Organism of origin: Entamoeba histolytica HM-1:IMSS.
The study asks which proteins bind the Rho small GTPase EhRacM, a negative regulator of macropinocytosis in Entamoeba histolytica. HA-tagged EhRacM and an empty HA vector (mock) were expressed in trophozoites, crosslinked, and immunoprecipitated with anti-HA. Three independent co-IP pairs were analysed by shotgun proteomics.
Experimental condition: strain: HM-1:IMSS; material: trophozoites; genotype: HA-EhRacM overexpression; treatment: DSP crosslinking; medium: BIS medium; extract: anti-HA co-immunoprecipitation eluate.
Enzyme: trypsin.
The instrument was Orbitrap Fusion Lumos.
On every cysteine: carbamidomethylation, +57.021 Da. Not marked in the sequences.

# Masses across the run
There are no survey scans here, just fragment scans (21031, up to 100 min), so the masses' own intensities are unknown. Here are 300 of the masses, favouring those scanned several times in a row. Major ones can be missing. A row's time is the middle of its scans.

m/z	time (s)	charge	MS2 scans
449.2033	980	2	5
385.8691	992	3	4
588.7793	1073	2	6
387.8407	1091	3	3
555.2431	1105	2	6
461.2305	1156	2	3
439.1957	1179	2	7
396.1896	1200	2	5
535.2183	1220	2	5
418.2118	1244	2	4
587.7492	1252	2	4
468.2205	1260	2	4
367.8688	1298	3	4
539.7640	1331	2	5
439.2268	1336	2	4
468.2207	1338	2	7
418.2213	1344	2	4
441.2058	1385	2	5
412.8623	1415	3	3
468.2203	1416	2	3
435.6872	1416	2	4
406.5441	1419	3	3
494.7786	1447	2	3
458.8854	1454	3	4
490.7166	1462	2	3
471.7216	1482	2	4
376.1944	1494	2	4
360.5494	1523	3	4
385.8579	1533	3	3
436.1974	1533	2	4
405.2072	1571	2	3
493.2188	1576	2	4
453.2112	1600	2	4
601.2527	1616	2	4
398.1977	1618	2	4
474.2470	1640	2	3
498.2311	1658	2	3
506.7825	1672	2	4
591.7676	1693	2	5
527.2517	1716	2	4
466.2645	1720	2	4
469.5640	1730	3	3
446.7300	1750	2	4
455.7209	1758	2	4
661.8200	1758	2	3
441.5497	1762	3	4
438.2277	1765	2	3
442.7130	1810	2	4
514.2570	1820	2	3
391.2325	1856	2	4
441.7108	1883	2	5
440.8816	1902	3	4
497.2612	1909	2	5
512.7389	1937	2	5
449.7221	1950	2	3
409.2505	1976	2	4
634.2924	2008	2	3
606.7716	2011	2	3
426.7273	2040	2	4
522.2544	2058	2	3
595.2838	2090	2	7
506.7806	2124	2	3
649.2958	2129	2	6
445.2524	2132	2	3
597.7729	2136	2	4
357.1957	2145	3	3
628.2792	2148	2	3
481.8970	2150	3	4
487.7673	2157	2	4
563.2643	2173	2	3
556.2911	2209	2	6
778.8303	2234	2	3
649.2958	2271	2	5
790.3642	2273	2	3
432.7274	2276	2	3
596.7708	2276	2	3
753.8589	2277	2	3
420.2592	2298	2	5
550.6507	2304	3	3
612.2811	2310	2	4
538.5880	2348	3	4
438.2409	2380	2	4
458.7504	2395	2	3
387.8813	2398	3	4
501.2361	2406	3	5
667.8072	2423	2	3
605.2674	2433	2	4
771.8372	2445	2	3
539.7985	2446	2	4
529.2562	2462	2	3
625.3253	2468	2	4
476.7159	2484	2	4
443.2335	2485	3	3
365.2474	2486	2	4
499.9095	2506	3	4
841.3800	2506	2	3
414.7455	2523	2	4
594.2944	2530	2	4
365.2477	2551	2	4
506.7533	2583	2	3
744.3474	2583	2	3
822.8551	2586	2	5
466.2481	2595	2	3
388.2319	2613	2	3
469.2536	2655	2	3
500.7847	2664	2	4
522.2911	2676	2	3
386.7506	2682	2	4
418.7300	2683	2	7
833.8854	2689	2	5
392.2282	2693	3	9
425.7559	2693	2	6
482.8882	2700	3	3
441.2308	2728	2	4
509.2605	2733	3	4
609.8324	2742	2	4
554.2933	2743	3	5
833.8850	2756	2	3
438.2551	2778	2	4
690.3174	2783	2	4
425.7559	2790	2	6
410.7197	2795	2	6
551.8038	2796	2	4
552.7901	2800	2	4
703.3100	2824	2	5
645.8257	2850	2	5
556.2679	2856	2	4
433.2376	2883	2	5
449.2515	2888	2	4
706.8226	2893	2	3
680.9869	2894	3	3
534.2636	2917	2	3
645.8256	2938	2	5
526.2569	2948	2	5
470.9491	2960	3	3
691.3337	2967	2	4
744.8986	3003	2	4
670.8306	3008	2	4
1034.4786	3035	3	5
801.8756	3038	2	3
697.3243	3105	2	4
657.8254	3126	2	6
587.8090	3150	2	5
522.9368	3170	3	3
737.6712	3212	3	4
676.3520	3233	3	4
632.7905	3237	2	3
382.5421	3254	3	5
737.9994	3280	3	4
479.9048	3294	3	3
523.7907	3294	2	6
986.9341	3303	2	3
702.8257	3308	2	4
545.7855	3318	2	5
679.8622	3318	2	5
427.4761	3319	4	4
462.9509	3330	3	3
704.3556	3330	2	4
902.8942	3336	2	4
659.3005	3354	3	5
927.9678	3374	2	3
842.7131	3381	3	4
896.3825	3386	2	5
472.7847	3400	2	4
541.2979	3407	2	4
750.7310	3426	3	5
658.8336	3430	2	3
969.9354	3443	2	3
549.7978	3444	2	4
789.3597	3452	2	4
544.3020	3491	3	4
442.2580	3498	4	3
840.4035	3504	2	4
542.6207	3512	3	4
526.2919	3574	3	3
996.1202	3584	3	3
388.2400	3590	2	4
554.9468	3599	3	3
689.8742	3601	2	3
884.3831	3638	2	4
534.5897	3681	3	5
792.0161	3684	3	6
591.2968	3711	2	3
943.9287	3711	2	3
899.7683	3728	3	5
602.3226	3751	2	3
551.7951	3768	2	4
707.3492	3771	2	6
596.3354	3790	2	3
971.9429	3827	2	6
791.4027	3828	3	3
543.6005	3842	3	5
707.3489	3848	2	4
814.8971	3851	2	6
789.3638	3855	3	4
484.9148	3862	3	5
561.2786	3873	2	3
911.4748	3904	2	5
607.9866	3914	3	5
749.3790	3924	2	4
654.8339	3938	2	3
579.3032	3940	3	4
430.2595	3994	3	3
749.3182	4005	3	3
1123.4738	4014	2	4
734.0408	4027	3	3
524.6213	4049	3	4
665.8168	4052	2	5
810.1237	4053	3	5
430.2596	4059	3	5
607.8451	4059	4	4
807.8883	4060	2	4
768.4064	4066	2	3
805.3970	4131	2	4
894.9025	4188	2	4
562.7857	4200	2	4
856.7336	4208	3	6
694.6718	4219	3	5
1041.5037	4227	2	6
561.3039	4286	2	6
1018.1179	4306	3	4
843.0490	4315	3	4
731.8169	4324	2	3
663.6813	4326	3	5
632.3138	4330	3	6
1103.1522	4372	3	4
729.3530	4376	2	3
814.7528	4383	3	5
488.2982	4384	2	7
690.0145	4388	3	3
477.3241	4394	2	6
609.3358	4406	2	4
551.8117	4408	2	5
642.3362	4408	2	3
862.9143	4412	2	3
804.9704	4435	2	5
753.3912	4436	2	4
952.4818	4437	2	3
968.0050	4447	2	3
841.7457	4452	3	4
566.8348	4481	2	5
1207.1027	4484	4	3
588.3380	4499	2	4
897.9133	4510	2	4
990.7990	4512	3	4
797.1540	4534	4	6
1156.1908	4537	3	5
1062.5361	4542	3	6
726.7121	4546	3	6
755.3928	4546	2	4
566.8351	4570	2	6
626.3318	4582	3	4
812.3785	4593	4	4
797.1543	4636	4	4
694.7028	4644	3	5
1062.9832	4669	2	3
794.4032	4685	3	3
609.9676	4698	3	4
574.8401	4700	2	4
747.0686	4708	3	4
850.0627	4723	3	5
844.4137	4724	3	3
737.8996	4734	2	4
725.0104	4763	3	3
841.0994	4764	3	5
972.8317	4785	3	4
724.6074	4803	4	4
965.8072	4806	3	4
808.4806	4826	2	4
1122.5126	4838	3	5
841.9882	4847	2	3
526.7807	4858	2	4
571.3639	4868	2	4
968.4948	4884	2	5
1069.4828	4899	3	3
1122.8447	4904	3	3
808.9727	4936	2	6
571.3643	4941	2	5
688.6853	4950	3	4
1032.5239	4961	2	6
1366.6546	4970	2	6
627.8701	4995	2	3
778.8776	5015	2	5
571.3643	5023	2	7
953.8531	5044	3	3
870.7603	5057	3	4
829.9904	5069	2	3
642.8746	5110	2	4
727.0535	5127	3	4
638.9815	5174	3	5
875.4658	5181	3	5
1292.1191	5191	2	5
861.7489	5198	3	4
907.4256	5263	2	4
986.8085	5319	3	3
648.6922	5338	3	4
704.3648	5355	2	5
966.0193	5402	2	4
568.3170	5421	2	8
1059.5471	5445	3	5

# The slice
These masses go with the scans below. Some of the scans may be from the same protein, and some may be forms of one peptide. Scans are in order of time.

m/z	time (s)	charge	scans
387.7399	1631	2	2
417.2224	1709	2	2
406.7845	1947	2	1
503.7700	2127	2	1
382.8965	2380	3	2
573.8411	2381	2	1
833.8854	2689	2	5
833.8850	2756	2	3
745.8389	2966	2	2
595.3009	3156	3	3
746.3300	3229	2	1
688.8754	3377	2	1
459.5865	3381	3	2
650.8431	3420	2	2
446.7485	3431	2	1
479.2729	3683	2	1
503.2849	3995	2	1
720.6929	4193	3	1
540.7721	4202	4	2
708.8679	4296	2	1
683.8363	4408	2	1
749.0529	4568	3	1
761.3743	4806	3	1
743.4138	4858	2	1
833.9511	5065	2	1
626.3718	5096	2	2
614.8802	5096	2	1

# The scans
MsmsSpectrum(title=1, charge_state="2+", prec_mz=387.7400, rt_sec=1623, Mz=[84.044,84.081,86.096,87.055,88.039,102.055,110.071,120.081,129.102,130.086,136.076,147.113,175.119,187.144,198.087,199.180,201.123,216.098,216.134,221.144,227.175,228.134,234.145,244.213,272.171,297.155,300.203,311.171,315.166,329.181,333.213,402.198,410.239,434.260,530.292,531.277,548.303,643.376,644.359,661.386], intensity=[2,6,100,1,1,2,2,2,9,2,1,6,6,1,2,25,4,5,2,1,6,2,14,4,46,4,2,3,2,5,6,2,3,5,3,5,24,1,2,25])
Fragment ions: {"y1": 147.11, "y2": 234.15, "y3": 333.21, "y4": 434.26, "y5": 548.30, "y6": 661.39, "b2": 227.18, "y1-H2O": 129.10, "y1-NH3": 130.09, "y2-H2O": 216.13, "y5-H2O": 530.29, "y5-NH3": 531.28, "y6-H2O": 643.38, "y6-NH3": 644.36, "a2": 199.18, "int(NT-H2O)": 198.09, "int(TV)": 201.12, "int(NT)": 216.10, "int(LN)": 228.13, "int(NTV-H2O)": 297.16, "int(LNT-H2O)": 311.17, "int(NTV)": 315.17, "int(LNT)": 329.18, "int(NTVS)": 402.20, "K-NH3 immonium": 84.08, "L/I immonium": 86.10, "N immonium": 87.06}
Proposed peptide: ILNTVSK
Confidence in the match: 99%
Competing matches: none
From: Rho GDP exchange inhibitor, putative (EHI_147570, C4M6L6)

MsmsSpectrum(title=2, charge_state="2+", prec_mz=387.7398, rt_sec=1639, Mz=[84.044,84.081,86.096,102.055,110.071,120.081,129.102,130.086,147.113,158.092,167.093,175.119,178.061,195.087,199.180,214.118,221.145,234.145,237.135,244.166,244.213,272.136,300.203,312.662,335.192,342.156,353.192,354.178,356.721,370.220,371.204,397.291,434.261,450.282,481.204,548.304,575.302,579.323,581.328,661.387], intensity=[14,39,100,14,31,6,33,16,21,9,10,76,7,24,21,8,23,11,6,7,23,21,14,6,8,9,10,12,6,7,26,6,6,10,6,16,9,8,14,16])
Same precursor as scan 1 and at about the same time. Shared peaks include that scan's y1, y2, y4, y5 and y6.
Fragment ions: {"y1": 147.11, "y2": 234.15, "y4": 434.26, "y5": 548.30, "y6": 661.39, "y1-H2O": 129.10, "y1-NH3": 130.09, "a2": 199.18, "K-NH3 immonium": 84.08, "L/I immonium": 86.10}
Proposed peptide: ILNTVSK
Confidence in the match: 98%
Competing matches: none
From: Rho GDP exchange inhibitor, putative (EHI_147570, C4M6L6)

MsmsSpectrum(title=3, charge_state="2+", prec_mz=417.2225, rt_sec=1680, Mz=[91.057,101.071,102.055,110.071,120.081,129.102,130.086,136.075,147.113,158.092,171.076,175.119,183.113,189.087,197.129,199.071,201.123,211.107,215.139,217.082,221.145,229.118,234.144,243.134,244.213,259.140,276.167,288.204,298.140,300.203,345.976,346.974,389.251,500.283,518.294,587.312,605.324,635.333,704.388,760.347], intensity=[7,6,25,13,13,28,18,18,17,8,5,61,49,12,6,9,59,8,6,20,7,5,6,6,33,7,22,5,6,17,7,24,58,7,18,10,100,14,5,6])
Fragment ions: {"y1": 175.12, "y2": 276.17, "y3": 389.25, "y4": 518.29, "y5": 605.32, "y6": 704.39, "b2": 229.12, "y1-NH3": 158.09, "y2-NH3": 259.14, "y4-H2O": 500.28, "y5-H2O": 587.31, "b2-H2O": 211.11, "b3-H2O": 298.14, "a1": 102.06, "a2": 201.12, "int(SE-CO)": 189.09, "int(LT-H2O)": 197.13, "int(SE-H2O)": 199.07, "int(LT)": 215.14, "int(SE)": 217.08, "int(EL)": 243.13}
Proposed peptide: EVSELTR
Confidence in the match: 99%
Competing matches: none
From: Serine/threonine-protein phosphatase (EHI_069970, C4MA62)

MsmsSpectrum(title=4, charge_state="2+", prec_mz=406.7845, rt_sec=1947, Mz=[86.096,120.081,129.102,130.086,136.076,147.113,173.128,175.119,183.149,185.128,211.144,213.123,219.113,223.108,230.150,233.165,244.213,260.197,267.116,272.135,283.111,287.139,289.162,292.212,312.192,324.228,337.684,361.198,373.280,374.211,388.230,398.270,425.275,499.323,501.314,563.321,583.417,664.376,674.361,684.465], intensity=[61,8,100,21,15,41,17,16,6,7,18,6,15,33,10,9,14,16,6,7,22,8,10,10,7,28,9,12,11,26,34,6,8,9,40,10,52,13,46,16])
Fragment ions: {"y1": 147.11, "y2": 260.20, "y3": 373.28, "y5": 583.42, "y5++": 292.21, "y6": 684.47, "b2": 230.15, "y1-H2O": 129.10, "y1-NH3": 130.09, "b2-NH3": 213.12, "precursor-NH3++": 398.27, "int(TPI)": 312.19, "int(PII)": 324.23, "int(TPII)": 425.28, "L/I immonium": 86.10}
Proposed peptide: KTPIIIK
Confidence in the match: 99%
Competing matches: none
From: Rho GDP exchange inhibitor, putative (EHI_147570, C4M6L6)

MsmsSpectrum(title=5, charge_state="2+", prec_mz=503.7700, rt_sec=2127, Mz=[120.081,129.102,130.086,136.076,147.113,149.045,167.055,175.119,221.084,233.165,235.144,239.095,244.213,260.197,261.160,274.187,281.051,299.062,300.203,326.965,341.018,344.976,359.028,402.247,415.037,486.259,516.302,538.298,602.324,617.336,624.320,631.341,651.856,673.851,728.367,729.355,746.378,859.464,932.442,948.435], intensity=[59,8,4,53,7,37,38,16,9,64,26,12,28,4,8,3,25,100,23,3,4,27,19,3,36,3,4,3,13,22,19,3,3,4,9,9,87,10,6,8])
Fragment ions: {"y1": 175.12, "y2": 274.19, "y3": 402.25, "y5": 617.34, "y6": 746.38, "y7": 859.46, "b2": 261.16, "y6-H2O": 728.37, "y6-NH3": 729.36, "a2": 233.17, "F immonium": 120.08}
Proposed peptide: FIENTQVR
Confidence in the match: 99%
Competing matches: none
From: Serine/threonine-protein phosphatase (EHI_069970, C4MA62)

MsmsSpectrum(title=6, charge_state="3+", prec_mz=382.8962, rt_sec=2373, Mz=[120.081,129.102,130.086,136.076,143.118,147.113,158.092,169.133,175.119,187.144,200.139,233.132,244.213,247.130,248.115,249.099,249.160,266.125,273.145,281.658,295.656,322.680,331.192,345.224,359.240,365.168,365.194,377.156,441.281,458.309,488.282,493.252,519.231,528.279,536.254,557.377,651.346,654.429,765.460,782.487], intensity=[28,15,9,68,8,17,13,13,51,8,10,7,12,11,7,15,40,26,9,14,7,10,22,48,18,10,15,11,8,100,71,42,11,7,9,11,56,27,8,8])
Fragment ions: {"y1": 175.12, "y3": 345.22, "y4": 458.31, "y5": 557.38, "y6": 654.43, "y7": 782.49, "b3": 365.19, "b4": 493.25, "b4++": 247.13, "b5++": 295.66, "y1-NH3": 158.09, "y4-NH3": 441.28, "y7-NH3": 765.46, "a2": 200.14, "int(QH)": 266.13}
Proposed peptide: VQHQPVLGLR
Confidence in the match: 99%
Competing matches: none
From: Rho GDP exchange inhibitor, putative (EHI_147570, C4M6L6)

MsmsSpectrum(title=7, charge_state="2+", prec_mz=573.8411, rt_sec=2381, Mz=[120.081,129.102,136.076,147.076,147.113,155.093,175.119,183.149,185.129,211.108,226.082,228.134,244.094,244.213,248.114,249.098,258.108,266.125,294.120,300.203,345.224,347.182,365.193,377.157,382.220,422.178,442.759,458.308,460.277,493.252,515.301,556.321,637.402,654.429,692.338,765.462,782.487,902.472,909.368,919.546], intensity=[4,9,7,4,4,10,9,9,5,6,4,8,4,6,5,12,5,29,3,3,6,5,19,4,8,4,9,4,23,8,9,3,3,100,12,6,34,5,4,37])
The same neutral mass as scan 6, at another charge and at about the same time. The peaks in common include scan 6's b3, b4, y1, y3, y4, y6 and y7.
Fragment ions: {"y1": 175.12, "y3": 345.22, "y4": 458.31, "y6": 654.43, "y7": 782.49, "y8": 919.55, "y8++": 460.28, "b2": 228.13, "b3": 365.19, "b4": 493.25, "y6-NH3": 637.40, "y7-NH3": 765.46, "b2-NH3": 211.11, "b3-H2O": 347.18, "int(QH)": 266.13}
Proposed peptide: VQHQPVLGLR
Confidence in the match: 99%
Competing matches: none
From: Rho GDP exchange inhibitor, putative (EHI_147570, C4M6L6)

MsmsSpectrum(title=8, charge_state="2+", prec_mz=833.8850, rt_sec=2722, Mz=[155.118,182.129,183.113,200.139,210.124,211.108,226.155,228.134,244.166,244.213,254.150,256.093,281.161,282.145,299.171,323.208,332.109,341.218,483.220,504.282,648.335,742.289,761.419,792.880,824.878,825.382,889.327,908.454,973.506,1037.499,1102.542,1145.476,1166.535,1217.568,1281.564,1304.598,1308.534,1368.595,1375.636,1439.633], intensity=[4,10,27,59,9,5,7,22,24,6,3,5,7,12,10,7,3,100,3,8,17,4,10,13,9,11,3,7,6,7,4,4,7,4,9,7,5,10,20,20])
Fragment ions: {"y2": 244.17, "y3": 341.22, "y4": 504.28, "y6": 648.34, "y7": 761.42, "y8": 908.45, "y9": 1037.50, "y10": 1166.54, "y11": 1281.56, "y12": 1368.60, "y13": 1439.63, "b2": 228.13, "b3": 299.17, "y2-H2O": 226.16, "y3-H2O": 323.21, "y10-CH4SO": 1102.54, "y11-CH4SO": 1217.57, "y12-CH4SO": 1304.60, "y13-CH4SO": 1375.64, "b2-H2O": 210.12, "b2-NH3": 211.11, "b3-H2O": 281.16, "b3-NH3": 282.15, "b5-H2O": 483.22, "b7-NH3": 742.29, "b8-NH3": 889.33, "b11-H2O": 1145.48, "b12-H2O": 1308.53, "a2": 200.14, "precursor-H2O++": 824.88, "int(SDE)": 332.11, "precursor-H2O++ isotope": 825.38}
Proposed peptide: QVASDEEM[+15.9949]LGSYPPK
Confidence in the match: 99%
Competing matches: none
From: Rho GDP exchange inhibitor, putative (EHI_147570, C4M6L6)

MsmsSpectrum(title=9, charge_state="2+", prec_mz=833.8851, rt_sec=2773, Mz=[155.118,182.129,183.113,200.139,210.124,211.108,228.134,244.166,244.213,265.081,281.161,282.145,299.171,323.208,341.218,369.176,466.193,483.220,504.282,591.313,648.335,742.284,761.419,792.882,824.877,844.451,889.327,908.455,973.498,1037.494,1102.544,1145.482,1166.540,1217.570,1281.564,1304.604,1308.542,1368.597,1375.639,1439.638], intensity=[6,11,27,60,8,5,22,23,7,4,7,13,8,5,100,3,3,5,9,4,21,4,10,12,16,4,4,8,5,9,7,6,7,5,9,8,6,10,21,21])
The same precursor as scan 8. Shared peaks include that scan's y6, y7, y8, y9, y10, y11, y12 and y13.
Fragment ions: {"y2": 244.17, "y3": 341.22, "y4": 504.28, "y5": 591.31, "y6": 648.34, "y7": 761.42, "y8": 908.46, "y9": 1037.49, "y10": 1166.54, "y11": 1281.56, "y12": 1368.60, "y13": 1439.64, "b2": 228.13, "b3": 299.17, "y3-H2O": 323.21, "y8-CH4SO": 844.45, "y9-CH4SO": 973.50, "y10-CH4SO": 1102.54, "y11-CH4SO": 1217.57, "y12-CH4SO": 1304.60, "y13-CH4SO": 1375.64, "b2-H2O": 210.12, "b2-NH3": 211.11, "b3-H2O": 281.16, "b3-NH3": 282.15, "b4-NH3": 369.18, "b5-H2O": 483.22, "b7-NH3": 742.28, "b8-NH3": 889.33, "b11-H2O": 1145.48, "b12-H2O": 1308.54, "a2": 200.14, "precursor-H2O++": 824.88}
Proposed peptide: QVASDEEM[+15.9949]LGSYPPK
Confidence in the match: 99%
Competing matches: none
From: Rho GDP exchange inhibitor, putative (EHI_147570, C4M6L6)

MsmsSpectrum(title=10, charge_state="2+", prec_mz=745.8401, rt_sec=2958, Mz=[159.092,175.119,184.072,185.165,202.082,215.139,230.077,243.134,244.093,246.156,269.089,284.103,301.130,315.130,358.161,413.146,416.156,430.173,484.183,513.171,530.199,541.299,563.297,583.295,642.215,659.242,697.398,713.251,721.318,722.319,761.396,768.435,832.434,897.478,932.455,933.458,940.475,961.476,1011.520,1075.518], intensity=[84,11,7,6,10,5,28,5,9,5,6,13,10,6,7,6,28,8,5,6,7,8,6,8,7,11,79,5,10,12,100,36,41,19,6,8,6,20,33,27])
Fragment ions: {"y1": 175.12, "y2": 246.16, "y5": 563.30, "y7": 761.40, "y8": 832.43, "y9": 961.48, "y10": 1075.52, "b2": 230.08, "b3": 416.16, "b4": 530.20, "b5": 659.24, "y7-CH4SO": 697.40, "y8-CH4SO": 768.44, "y9-CH4SO": 897.48, "y10-CH4SO": 1011.52, "b4-NH3": 513.17, "b5-NH3": 642.22, "b6-NH3": 713.25, "a2": 202.08, "int(NE)": 244.09, "int(WN)": 301.13, "int(NEA)": 315.13, "int(WNE)": 430.17, "W immonium": 159.09}
Proposed peptide: NDWNEAPTGM[+15.9949]LAR
Confidence in the match: 99%
Competing matches: none
From: Rho GDP exchange inhibitor, putative (EHI_147570, C4M6L6)

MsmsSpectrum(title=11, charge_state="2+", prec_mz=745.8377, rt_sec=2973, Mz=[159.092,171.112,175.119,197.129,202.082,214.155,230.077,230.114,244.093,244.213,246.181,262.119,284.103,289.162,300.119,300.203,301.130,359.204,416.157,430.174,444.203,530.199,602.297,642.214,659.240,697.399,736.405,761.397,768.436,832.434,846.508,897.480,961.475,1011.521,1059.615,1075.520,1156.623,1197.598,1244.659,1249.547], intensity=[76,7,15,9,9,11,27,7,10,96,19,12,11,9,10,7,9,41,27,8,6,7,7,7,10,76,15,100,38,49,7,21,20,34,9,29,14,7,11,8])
The same precursor as scan 10 and at about the same time. Shared peaks include scan 10's b3, b4, b5, y1, y7, y8, y9 and y10.
Fragment ions: {"y1": 175.12, "y7": 761.40, "y8": 832.43, "y9": 961.48, "y10": 1075.52, "b2": 230.08, "b3": 416.16, "b4": 530.20, "b5": 659.24, "y7-CH4SO": 697.40, "y8-CH4SO": 768.44, "y9-CH4SO": 897.48, "y10-CH4SO": 1011.52, "y11-CH4SO": 1197.60, "b5-NH3": 642.21, "a2": 202.08, "int(NE)": 244.09, "int(WN)": 301.13, "int(WNE)": 430.17, "W immonium": 159.09}
Proposed peptide: NDWNEAPTGM[+15.9949]LAR
Confidence in the match: 99%
Competing matches: none
From: Rho GDP exchange inhibitor, putative (EHI_147570, C4M6L6)

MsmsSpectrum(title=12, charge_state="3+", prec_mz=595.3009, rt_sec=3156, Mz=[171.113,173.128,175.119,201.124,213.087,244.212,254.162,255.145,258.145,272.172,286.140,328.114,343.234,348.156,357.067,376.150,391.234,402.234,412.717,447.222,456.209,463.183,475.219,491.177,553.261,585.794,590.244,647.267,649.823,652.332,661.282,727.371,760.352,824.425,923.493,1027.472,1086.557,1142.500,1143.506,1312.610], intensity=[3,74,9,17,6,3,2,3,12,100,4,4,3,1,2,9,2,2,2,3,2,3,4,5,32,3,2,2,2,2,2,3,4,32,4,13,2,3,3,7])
Fragment ions: {"y1": 175.12, "y2": 272.17, "y6": 727.37, "y7": 824.43, "y7++": 412.72, "y8": 923.49, "y9": 1086.56, "y11++": 649.82, "b2": 201.12, "b3": 258.15, "y2-H2O": 254.16, "y2-NH3": 255.15, "a2": 173.13, "int(LG)": 171.11, "int(DP)": 213.09, "int(GID)": 286.14, "int(DPD)": 328.11, "int(PDY)": 376.15, "int(PKDD)": 456.21, "int(PDYV)": 475.22, "int(DPDY)": 491.18, "int(PPKDD)": 553.26}
Proposed peptide: SLGIDPDYVPPKDDPR
Confidence in the match: 99%
Competing matches: none
From: Rho GDP exchange inhibitor, putative (EHI_147570, C4M6L6)

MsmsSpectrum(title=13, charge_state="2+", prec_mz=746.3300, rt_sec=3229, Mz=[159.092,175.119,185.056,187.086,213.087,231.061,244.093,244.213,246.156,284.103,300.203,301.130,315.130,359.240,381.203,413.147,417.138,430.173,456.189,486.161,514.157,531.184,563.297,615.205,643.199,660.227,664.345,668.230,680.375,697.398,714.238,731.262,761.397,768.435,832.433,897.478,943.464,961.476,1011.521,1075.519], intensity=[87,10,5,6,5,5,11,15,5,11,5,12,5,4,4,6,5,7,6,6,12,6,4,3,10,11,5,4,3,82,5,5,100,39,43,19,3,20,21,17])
Compared with scan 10, the neutral mass is about 0.98 Da heavier. Recurring here: that scan's y1, y2, y5, y7, y8, y9 and y10. Moved by the same mass: scan 10's b2 to 231.06, b3 to 417.14, b4 to 531.18, b5 to 660.23.
Fragment ions: {"y1": 175.12, "y2": 246.16, "y3": 359.24, "y5": 563.30, "y6": 664.35, "y7": 761.40, "y7++": 381.20, "y8": 832.43, "y9": 961.48, "y10": 1075.52, "b2": 231.06, "b3": 417.14, "b4": 531.18, "b5": 660.23, "b6": 731.26, "y7-CH4SO": 697.40, "y8-CH4SO": 768.44, "y9-CH4SO": 897.48, "y9-H2O": 943.46, "y10-CH4SO": 1011.52, "b4-NH3": 514.16, "b5-NH3": 643.20, "b6-NH3": 714.24, "int(NE)": 244.09, "int(WN)": 301.13, "int(NEA)": 315.13, "int(WNE)": 430.17, "W immonium": 159.09}
Proposed peptide: N[+0.9840]DWNEAPTGM[+15.9949]LAR
Confidence in the match: 95%
Competing matches: none
From: Rho GDP exchange inhibitor, putative (EHI_147570, C4M6L6)

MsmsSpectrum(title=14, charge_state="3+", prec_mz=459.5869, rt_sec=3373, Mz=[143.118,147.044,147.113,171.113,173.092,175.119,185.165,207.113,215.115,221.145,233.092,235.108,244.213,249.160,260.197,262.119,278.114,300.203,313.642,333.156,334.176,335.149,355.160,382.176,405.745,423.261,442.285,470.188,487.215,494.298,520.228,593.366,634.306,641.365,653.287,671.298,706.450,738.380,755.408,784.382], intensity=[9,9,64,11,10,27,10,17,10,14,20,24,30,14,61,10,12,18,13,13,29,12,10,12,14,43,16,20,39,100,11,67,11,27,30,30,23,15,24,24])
Fragment ions: {"y1": 147.11, "y2": 260.20, "y3": 423.26, "y4": 494.30, "y5": 593.37, "y6": 706.45, "b4": 487.22, "b6": 671.30, "b7": 784.38, "b3-NH3": 355.16, "b4-NH3": 470.19, "b4-H2O++": 235.11, "b6-H2O": 653.29, "int(VA-CO)": 143.12, "int(VA)": 171.11, "int(VAY)": 334.18}
Proposed peptide: NEKDPSLVAYLK
Confidence in the match: 99%
Competing matches: none
From: Rho GDP exchange inhibitor, putative (EHI_147570, C4M6L6)

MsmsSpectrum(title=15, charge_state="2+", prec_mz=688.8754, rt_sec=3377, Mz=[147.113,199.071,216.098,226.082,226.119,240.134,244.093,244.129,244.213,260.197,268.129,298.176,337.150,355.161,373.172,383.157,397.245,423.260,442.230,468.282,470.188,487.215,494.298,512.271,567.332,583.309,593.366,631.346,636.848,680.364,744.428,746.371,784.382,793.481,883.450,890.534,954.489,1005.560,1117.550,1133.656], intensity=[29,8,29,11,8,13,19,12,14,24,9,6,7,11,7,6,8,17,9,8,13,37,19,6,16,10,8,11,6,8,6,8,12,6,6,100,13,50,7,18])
Same neutral mass as scan 14, at another charge and at about the same time. Recurring here: scan 14's b4, b7, y1, y2, y3, y4 and y5.
Fragment ions: {"y1": 147.11, "y2": 260.20, "y3": 423.26, "y4": 494.30, "y5": 593.37, "y7": 793.48, "y7++": 397.25, "y8": 890.53, "y9": 1005.56, "y10": 1133.66, "y10++": 567.33, "b2": 244.09, "b4": 487.22, "b7": 784.38, "b8": 883.45, "b8++": 442.23, "b9": 954.49, "b10": 1117.55, "b2-H2O": 226.08, "b3-NH3": 355.16, "b4-NH3": 470.19, "a2": 216.10, "precursor-NH3++": 680.36, "int(KD)": 244.13, "int(PSL)": 298.18, "int(EKD)": 373.17, "int(PSLVA)": 468.28, "int(PSLVAY)": 631.35}
Proposed peptide: NEKDPSLVAYLK
Confidence in the match: 99%
Competing matches: none
From: Rho GDP exchange inhibitor, putative (EHI_147570, C4M6L6)

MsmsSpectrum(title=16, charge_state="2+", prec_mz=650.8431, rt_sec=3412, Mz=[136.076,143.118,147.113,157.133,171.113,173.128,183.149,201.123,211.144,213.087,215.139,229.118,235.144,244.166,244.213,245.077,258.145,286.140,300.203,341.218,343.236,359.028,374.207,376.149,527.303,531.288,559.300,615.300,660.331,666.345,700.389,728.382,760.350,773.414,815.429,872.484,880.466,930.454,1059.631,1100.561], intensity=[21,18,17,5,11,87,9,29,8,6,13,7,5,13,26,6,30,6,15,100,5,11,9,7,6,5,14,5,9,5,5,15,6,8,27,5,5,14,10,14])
Against scan 12, this peptide measures about 483.21 Da lighter. Recurring here: that scan's b2 and b3. Moved by the same mass: that scan's y6 to 244.17 (y2 here), y7 to 341.22 (y3 here).
Fragment ions: {"y1": 147.11, "y2": 244.17, "y3": 341.22, "y7": 815.43, "y8": 930.45, "y10": 1100.56, "b2": 201.12, "b3": 258.15, "a2": 173.13, "int(LG-CO)": 143.12, "int(LG)": 171.11, "int(DP)": 213.09, "int(ID)": 229.12, "int(GID)": 286.14, "int(PDY)": 376.15, "Y immonium": 136.08}
Proposed peptide: SLGIDPDYVPPK
Confidence in the match: 99%
Competing matches: none
From: Rho GDP exchange inhibitor, putative (EHI_147570, C4M6L6)

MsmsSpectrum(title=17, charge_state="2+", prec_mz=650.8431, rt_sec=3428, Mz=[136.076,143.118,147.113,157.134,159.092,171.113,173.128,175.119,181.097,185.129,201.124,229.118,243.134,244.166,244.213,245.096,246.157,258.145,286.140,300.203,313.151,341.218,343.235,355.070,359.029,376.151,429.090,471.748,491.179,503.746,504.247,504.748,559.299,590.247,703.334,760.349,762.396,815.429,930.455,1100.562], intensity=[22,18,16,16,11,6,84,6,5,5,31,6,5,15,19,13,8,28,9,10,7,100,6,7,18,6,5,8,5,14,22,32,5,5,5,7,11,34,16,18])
The same precursor as scan 16 and at about the same time. Shared peaks include that scan's b2, b3, y1, y2, y3, y7, y8 and y10.
Fragment ions: {"y1": 147.11, "y2": 244.17, "y3": 341.22, "y7": 815.43, "y8": 930.46, "y10": 1100.56, "b2": 201.12, "b3": 258.15, "a2": 173.13, "int(LG-CO)": 143.12, "int(LG)": 171.11, "int(ID)": 229.12, "int(GID)": 286.14, "int(PDY)": 376.15, "int(DPDY)": 491.18, "Y immonium": 136.08}
Proposed peptide: SLGIDPDYVPPK
Confidence in the match: 99%
Competing matches: none
From: Rho GDP exchange inhibitor, putative (EHI_147570, C4M6L6)

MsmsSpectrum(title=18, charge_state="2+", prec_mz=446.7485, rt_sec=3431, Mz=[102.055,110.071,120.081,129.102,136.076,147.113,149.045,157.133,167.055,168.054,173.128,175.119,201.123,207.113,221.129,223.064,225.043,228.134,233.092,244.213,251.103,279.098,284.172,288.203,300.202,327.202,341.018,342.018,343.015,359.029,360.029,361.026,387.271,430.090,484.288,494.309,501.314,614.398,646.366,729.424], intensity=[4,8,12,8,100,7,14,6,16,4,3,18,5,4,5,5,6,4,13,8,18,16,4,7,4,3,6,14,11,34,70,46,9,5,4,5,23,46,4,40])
Fragment ions: {"y1": 175.12, "y2": 288.20, "y3": 387.27, "y4": 501.31, "y5": 614.40, "y6": 729.42, "b2": 279.10, "y4-NH3": 484.29, "a2": 251.10, "int(LN)": 228.13, "int(LNV)": 327.20, "Y immonium": 136.08}
Proposed peptide: YDLNVLR
Confidence in the match: 99%
Competing matches: none
From: Serine/threonine-protein phosphatase (EHI_069970, C4MA62)

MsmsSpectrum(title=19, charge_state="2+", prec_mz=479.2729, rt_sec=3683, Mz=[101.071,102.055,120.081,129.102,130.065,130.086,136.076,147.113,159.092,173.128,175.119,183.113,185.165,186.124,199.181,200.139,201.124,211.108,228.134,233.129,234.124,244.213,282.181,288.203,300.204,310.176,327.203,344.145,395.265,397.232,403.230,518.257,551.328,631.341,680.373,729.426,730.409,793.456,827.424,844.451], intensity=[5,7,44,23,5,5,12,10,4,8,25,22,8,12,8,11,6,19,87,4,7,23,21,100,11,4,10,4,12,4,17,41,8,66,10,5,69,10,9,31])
Fragment ions: {"y1": 175.12, "y2": 288.20, "y3": 403.23, "y4": 518.26, "y5": 631.34, "y6": 730.41, "y7": 844.45, "b2": 228.13, "b3": 327.20, "y7-NH3": 827.42, "b2-NH3": 211.11, "b3-NH3": 310.18, "a2": 200.14, "int(LDD)": 344.15}
Proposed peptide: LNVLDDIR
Confidence in the match: 99%
Competing matches: none
From: Serine/threonine-protein phosphatase (EHI_069970, C4MA62)

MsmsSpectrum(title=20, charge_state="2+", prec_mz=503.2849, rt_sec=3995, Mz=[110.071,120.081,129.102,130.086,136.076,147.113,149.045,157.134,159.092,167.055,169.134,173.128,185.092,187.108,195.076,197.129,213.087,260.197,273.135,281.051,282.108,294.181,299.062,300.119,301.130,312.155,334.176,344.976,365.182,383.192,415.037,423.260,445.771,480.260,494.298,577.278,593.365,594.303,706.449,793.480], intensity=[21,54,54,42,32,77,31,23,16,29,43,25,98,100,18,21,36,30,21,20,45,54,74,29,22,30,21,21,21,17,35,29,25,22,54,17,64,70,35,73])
Against scan 15, this peptide measures about 371.18 Da lighter. Recurring here: scan 15's y1, y2, y3, y4, y5 and y7.
Fragment ions: {"y1": 147.11, "y2": 260.20, "y3": 423.26, "y4": 494.30, "y5": 593.37, "y6": 706.45, "y7": 793.48, "y8++": 445.77, "b2": 213.09, "b3": 300.12, "y1-H2O": 129.10, "y1-NH3": 130.09, "b2-H2O": 195.08, "b3-H2O": 282.11, "a2": 185.09, "int(VAY)": 334.18, "Y immonium": 136.08}
Proposed peptide: DPSLVAYLK
Confidence in the match: 99%
Competing matches: none
From: Rho GDP exchange inhibitor, putative (EHI_147570, C4M6L6)

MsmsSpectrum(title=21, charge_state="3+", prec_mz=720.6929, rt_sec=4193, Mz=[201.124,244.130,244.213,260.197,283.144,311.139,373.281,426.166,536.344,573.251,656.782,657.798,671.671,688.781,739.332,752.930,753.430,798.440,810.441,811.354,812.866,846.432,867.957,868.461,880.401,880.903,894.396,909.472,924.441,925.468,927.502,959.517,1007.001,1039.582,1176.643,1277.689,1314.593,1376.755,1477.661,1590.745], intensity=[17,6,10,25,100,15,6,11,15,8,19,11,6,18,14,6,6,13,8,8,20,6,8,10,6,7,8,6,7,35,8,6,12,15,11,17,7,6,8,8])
Fragment ions: {"y2": 260.20, "y3": 373.28, "y4": 536.34, "y6": 798.44, "y8": 1039.58, "y9": 1176.64, "y10": 1277.69, "y11": 1376.76, "y12++": 752.93, "y13++": 810.44, "y14++": 867.96, "y15++": 925.47, "y16++": 1007.00, "y16+++": 671.67, "b2": 311.14, "b3": 426.17, "b13++": 812.87, "b14++": 894.40, "y7-NH3": 909.47, "a2": 283.14, "int(VT)": 201.12, "int(DK)": 244.13, "y12++ isotope": 753.43, "y14++ isotope": 868.46}
Proposed peptide: FYDDDKVTHLQFDYLIK
Confidence in the match: 98%
Competing matches: none
From: Rho GDP exchange inhibitor, putative (EHI_147570, C4M6L6)

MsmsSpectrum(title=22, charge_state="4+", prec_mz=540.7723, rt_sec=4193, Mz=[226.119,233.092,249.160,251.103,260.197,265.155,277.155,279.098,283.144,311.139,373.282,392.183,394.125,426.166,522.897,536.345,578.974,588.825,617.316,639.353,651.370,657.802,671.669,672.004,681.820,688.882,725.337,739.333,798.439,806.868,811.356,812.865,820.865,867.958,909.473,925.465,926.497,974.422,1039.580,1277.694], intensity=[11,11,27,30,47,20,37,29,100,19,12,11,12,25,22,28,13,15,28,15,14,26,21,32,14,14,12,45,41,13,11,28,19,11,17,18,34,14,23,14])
Same neutral mass as scan 21, in a different charge state and at about the same time. Shared peaks include scan 21's y3, y4, y6, y8, y10, y14++, y15++ and y16+++.
Fragment ions: {"y2": 260.20, "y3": 373.28, "y4": 536.35, "y5": 651.37, "y6": 798.44, "y7": 926.50, "y8": 1039.58, "y9++": 588.83, "y10": 1277.69, "y10++": 639.35, "y11++": 688.88, "y14++": 867.96, "y14+++": 578.97, "y15++": 925.47, "y15+++": 617.32, "y16+++": 671.67, "b2": 311.14, "b3": 426.17, "b11++": 681.82, "b13++": 812.87, "y7-NH3": 909.47, "a2": 283.14, "int(YL-CO)": 249.16, "int(YD-CO)": 251.10, "int(YL)": 277.16, "int(YD)": 279.10, "int(DYL)": 392.18, "int(YDD)": 394.13, "y16+++ isotope": 672.00}
Proposed peptide: FYDDDKVTHLQFDYLIK
Confidence in the match: 99%
Competing matches: none
From: Rho GDP exchange inhibitor, putative (EHI_147570, C4M6L6)

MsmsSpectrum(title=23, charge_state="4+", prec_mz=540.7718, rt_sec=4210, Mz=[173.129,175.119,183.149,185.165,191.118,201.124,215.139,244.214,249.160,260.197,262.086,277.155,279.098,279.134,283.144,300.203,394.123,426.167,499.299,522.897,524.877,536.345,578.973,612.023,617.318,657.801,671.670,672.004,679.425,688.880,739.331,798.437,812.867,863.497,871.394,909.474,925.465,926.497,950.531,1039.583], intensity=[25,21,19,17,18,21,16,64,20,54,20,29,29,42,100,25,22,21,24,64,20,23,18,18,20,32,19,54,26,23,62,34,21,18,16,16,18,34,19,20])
Same neutral mass as scan 21, at another charge and at about the same time. The peaks in common include scan 21's b3, b13++, y2, y4, y6, y8, y15++ and y16+++.
Fragment ions: {"y2": 260.20, "y4": 536.35, "y6": 798.44, "y7": 926.50, "y8": 1039.58, "y11++": 688.88, "y14+++": 578.97, "y15++": 925.47, "y15+++": 617.32, "y16+++": 671.67, "b3": 426.17, "b13++": 812.87, "y7-NH3": 909.47, "a2": 283.14, "int(VT-CO)": 173.13, "int(VT)": 201.12, "int(YL-CO)": 249.16, "int(YL)": 277.16, "int(YD)": 279.10, "int(YDD)": 394.12}
Proposed peptide: FYDDDKVTHLQFDYLIK
Confidence in the match: 99%
Competing matches: none
From: Rho GDP exchange inhibitor, putative (EHI_147570, C4M6L6)

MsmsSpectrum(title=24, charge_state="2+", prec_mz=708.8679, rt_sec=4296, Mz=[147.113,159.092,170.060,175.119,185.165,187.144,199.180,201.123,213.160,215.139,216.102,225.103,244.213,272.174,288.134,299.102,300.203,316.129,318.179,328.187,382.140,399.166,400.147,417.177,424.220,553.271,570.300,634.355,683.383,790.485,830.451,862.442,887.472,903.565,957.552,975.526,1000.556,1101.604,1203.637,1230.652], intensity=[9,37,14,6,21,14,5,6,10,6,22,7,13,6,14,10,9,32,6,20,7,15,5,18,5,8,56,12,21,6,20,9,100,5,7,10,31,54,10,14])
Fragment ions: {"y1": 175.12, "y2": 272.17, "y5": 570.30, "y6": 683.38, "y7": 830.45, "y8": 887.47, "y9": 1000.56, "y10": 1101.60, "y11": 1230.65, "b2": 316.13, "b3": 417.18, "y5-NH3": 553.27, "b3-H2O": 399.17, "a2": 288.13, "int(TI-CO)": 187.14, "int(TI)": 215.14, "int(IGF)": 318.18, "W immonium": 159.09}
Proposed peptide: WETIGFLPNSPR
Confidence in the match: 99%
Competing matches: none
From: Serine/threonine-protein phosphatase (EHI_069970, C4MA62)
Further peaks fit a co-eluting peptide: IVDILNNPLNYK (2+, m/z 708.40): y1 147.11, b2 213.16, b3 328.19, y3 424.22, y5 634.36, y7 862.44, y8 975.53, y10 1203.64

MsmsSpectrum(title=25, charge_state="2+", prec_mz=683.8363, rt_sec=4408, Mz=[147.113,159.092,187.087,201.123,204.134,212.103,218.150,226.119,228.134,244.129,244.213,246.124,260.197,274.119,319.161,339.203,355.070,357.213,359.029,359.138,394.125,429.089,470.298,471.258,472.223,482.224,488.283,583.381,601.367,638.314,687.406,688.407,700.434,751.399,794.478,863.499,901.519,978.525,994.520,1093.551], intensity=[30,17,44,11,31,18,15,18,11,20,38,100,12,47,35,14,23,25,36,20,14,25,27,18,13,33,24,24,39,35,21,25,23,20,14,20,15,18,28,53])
Fragment ions: {"y1": 147.11, "y2": 260.20, "y4": 488.28, "y5": 601.37, "y6": 700.43, "y7": 863.50, "y8": 978.53, "y9": 1093.55, "b2": 274.12, "y3-NH3": 357.21, "y4-NH3": 471.26, "a2": 246.12, "int(LN)": 228.13, "int(DDY)": 394.13, "W immonium": 159.09}
Proposed peptide: SWDDYVLNNLK
Confidence in the match: 99%
Competing matches: none
From: Uncharacterized protein (EHI_007020, C4M0H5)

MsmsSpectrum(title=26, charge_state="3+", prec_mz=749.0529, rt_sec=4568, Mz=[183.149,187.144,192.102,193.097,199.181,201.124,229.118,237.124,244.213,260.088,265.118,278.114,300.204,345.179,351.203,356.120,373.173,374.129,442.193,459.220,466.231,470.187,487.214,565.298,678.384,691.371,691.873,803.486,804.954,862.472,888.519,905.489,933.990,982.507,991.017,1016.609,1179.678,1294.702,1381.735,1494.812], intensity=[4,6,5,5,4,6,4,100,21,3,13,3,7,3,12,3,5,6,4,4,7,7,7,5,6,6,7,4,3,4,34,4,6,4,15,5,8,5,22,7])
Fragment ions: {"y3": 351.20, "y4": 466.23, "y5": 565.30, "y6": 678.38, "y8": 888.52, "y9": 1016.61, "y10": 1179.68, "y11": 1294.70, "y12": 1381.74, "y12++": 691.37, "y13": 1494.81, "y16++": 905.49, "y17++": 933.99, "y18++": 991.02, "b2": 265.12, "y18-NH3++": 982.51, "a2": 237.12, "int(IS)": 201.12, "int(DL)": 229.12, "int(GSD)": 260.09, "int(YN)": 278.11, "int(GSDL)": 373.17, "int(NGSD)": 374.13, "y12++ isotope": 691.87}
Proposed peptide: TYNGSDLISDYKPILVDGFK
Confidence in the match: 99%
Competing matches: none
From: Serine/threonine-protein phosphatase (EHI_069970, C4MA62)

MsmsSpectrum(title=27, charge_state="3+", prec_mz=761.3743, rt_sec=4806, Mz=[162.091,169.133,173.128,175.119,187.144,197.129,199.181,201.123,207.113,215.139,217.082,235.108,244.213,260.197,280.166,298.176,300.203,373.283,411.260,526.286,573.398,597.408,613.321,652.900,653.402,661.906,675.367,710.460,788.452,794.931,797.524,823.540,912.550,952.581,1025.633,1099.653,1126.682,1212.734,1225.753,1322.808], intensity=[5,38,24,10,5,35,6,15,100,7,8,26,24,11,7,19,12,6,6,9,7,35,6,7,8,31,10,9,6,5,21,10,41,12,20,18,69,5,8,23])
Fragment ions: {"y2": 260.20, "y3": 373.28, "y3++": 187.14, "y5": 573.40, "y6": 710.46, "y7": 823.54, "y8": 952.58, "y9": 1099.65, "y10": 1212.73, "b2": 235.11, "a2": 207.11}
Proposed peptide: SFEDTDM[+15.9949]NNLFELHSLLLK
Confidence in the match: 99%
Competing matches: none
From: Ras GTPase-activating protein, putative (EHI_146930, C4M8S4)
Further peaks fit a co-eluting peptide: TVPVTLDSIPIIVR (2+, m/z 761.97): y1 175.12, b2 201.12, b3 298.18, y5 597.41, y7 797.52, y8 912.55, y9 1025.63, y10 1126.68, y11 1225.75, y12 1322.81

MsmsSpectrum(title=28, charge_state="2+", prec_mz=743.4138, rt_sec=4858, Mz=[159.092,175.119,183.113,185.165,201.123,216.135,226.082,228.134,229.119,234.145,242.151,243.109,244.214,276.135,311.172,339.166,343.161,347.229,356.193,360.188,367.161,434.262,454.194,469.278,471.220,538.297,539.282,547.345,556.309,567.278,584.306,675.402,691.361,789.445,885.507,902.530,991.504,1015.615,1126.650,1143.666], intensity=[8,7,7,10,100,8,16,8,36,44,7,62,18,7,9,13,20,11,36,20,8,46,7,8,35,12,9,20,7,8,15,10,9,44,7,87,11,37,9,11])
Fragment ions: {"y2": 234.15, "y3": 347.23, "y4": 434.26, "y5": 547.35, "y6": 675.40, "y7": 789.45, "y8": 902.53, "y9": 1015.62, "y10": 1143.67, "b2": 229.12, "b3": 343.16, "b4": 471.22, "b5": 584.31, "y2-H2O": 216.14, "y8-NH3": 885.51, "y10-NH3": 1126.65, "b4-NH3": 454.19, "b5-NH3": 567.28, "a2": 201.12, "a5": 556.31, "int(LN)": 228.13, "int(QI)": 242.15, "int(NQ)": 243.11, "int(LNQ)": 356.19, "int(LNQI)": 469.28}
Proposed peptide: DLNQILNQISISK
Confidence in the match: 90%
Competing matches: none
From: Uncharacterized protein (EHI_007020, C4M0H5)

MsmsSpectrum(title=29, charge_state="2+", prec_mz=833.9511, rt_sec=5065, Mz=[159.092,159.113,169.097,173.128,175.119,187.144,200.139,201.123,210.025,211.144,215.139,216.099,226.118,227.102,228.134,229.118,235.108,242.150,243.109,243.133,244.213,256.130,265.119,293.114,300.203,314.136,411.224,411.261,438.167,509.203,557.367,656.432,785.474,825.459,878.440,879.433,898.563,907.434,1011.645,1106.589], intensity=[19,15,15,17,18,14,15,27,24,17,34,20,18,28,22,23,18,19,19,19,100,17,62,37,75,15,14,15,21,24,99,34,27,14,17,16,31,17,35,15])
Fragment ions: {"y5": 557.37, "y6": 656.43, "y7": 785.47, "y8": 898.56, "y9": 1011.65, "b2": 293.11, "b3-H2O": 438.17, "b4-H2O": 509.20, "a2": 265.12, "int(PSLL)": 411.26}
Proposed peptide: EYYAELIEVPSLLK
Confidence in the match: 90%
Competing matches: none
From: Uncharacterized protein (EHI_007020, C4M0H5)

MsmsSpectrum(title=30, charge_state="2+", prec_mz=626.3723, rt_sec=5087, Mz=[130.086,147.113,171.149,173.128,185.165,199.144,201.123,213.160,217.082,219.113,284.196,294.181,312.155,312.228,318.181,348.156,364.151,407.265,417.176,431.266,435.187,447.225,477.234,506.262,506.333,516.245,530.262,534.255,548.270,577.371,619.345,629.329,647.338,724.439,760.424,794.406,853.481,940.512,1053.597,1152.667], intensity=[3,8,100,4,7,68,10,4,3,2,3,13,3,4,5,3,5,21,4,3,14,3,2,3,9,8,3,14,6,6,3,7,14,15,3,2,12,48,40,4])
Fragment ions: {"y1": 147.11, "y2": 294.18, "y3": 407.27, "y4": 506.33, "y5": 577.37, "y6": 724.44, "y7": 853.48, "y8": 940.51, "y9": 1053.60, "y10": 1152.67, "b2": 199.14, "b3": 312.23, "y1-NH3": 130.09, "a2": 171.15, "int(IS-CO)": 173.13, "int(VI-CO)": 185.17, "int(IS)": 201.12, "int(VI)": 213.16, "int(SE)": 217.08, "int(FA)": 219.11, "int(AVL)": 284.20, "int(FAV)": 318.18, "int(EFA)": 348.16, "int(SEF)": 364.15, "int(FAVL)": 431.27, "int(SEFA)": 435.19, "int(EFAV)": 447.23, "int(ISEF)": 477.23}
Proposed peptide: VVISEFAVLFK
Confidence in the match: 99%
Competing matches: none
From: Rho GDP exchange inhibitor, putative (EHI_147570, C4M6L6)

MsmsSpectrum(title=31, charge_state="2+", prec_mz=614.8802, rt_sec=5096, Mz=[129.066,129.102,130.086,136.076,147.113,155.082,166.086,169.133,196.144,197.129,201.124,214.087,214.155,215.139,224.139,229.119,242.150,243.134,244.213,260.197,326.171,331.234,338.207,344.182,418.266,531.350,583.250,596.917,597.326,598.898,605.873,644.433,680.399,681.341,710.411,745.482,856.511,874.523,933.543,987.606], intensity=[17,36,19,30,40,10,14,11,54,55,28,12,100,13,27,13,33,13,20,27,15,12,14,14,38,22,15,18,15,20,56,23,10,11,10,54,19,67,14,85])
Fragment ions: {"y1": 147.11, "y2": 260.20, "y3": 331.23, "y4": 418.27, "y5": 531.35, "y6": 644.43, "y7": 745.48, "y8": 874.52, "y9": 987.61, "b2": 242.15, "y1-H2O": 129.10, "y1-NH3": 130.09, "y8-H2O": 856.51, "b2-H2O": 224.14, "b3-NH3": 338.21, "b6-H2O": 680.40, "a2": 214.16, "precursor-H2O++": 605.87, "int(TL-H2O)": 197.13, "int(LS)": 201.12, "int(TL)": 215.14, "int(IE)": 243.13, "int(IET-H2O)": 326.17, "int(IET)": 344.18}
Proposed peptide: QIIETLLSAIK
Confidence in the match: 99%
Competing matches: none
From: Uncharacterized protein (EHI_007020, C4M0H5)

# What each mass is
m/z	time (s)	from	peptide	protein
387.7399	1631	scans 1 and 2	ILNTVSK	Rho GDP exchange inhibitor, putative (C4M6L6)
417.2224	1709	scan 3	EVSELTR	Serine/threonine-protein phosphatase (C4MA62)
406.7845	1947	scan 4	KTPIIIK	Rho GDP exchange inhibitor, putative (C4M6L6)
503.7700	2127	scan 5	FIENTQVR	Serine/threonine-protein phosphatase (C4MA62)
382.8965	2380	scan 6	VQHQPVLGLR	Rho GDP exchange inhibitor, putative (C4M6L6)
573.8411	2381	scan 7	VQHQPVLGLR	Rho GDP exchange inhibitor, putative (C4M6L6)
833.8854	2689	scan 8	QVASDEEM[+15.9949]LGSYPPK	Rho GDP exchange inhibitor, putative (C4M6L6)
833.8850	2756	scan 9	QVASDEEM[+15.9949]LGSYPPK	Rho GDP exchange inhibitor, putative (C4M6L6)
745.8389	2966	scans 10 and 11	NDWNEAPTGM[+15.9949]LAR	Rho GDP exchange inhibitor, putative (C4M6L6)
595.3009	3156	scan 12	SLGIDPDYVPPKDDPR	Rho GDP exchange inhibitor, putative (C4M6L6)
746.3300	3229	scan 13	N[+0.9840]DWNEAPTGM[+15.9949]LAR	Rho GDP exchange inhibitor, putative (C4M6L6)
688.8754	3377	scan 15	NEKDPSLVAYLK	Rho GDP exchange inhibitor, putative (C4M6L6)
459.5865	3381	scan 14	NEKDPSLVAYLK	Rho GDP exchange inhibitor, putative (C4M6L6)
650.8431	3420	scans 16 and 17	SLGIDPDYVPPK	Rho GDP exchange inhibitor, putative (C4M6L6)
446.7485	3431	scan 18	YDLNVLR	Serine/threonine-protein phosphatase (C4MA62)
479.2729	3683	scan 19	LNVLDDIR	Serine/threonine-protein phosphatase (C4MA62)
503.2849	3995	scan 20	DPSLVAYLK	Rho GDP exchange inhibitor, putative (C4M6L6)
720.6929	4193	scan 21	FYDDDKVTHLQFDYLIK	Rho GDP exchange inhibitor, putative (C4M6L6)
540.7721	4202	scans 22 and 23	FYDDDKVTHLQFDYLIK	Rho GDP exchange inhibitor, putative (C4M6L6)
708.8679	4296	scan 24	WETIGFLPNSPR	Serine/threonine-protein phosphatase (C4MA62)
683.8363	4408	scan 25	SWDDYVLNNLK	Uncharacterized protein (C4M0H5)
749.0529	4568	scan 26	TYNGSDLISDYKPILVDGFK	Serine/threonine-protein phosphatase (C4MA62)
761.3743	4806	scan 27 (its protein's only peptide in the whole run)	SFEDTDM[+15.9949]NNLFELHSLLLK	Ras GTPase-activating protein, putative (C4M8S4) (rests on one peptide)
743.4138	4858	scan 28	DLNQILNQISISK	Uncharacterized protein (C4M0H5)
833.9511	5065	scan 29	EYYAELIEVPSLLK	Uncharacterized protein (C4M0H5)
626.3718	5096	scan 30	VVISEFAVLFK	Rho GDP exchange inhibitor, putative (C4M6L6)
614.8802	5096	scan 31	QIIETLLSAIK	Uncharacterized protein (C4M0H5)

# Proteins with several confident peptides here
- Scans 1, 2, 4, 6, 7, 8, 9, 10, 11, 12, 13, 14, 15, 16, 17, 20, 21, 22, 23 and 30: 11 peptides of Rho GDP exchange inhibitor, putative (EHI_147570, C4M6L6). These scans cover residues 9-36, 38-48, 68-74, 87-103, 107-121, 132-144 and 153-169 of its 175 residues.
- Scans 3, 5, 18, 19, 24 and 26: 6 peptides of Serine/threonine-protein phosphatase (EHI_069970, C4MA62). These scans cover residues 32-38, 58-64, 201-208, 246-257, 271-278 and 335-354 of its 532 residues.
- Scans 25, 28, 29 and 31: 4 peptides of Uncharacterized protein (EHI_007020, C4M0H5). These scans cover residues 228-240, 318-328, 356-369 and 401-411 of its 486 residues.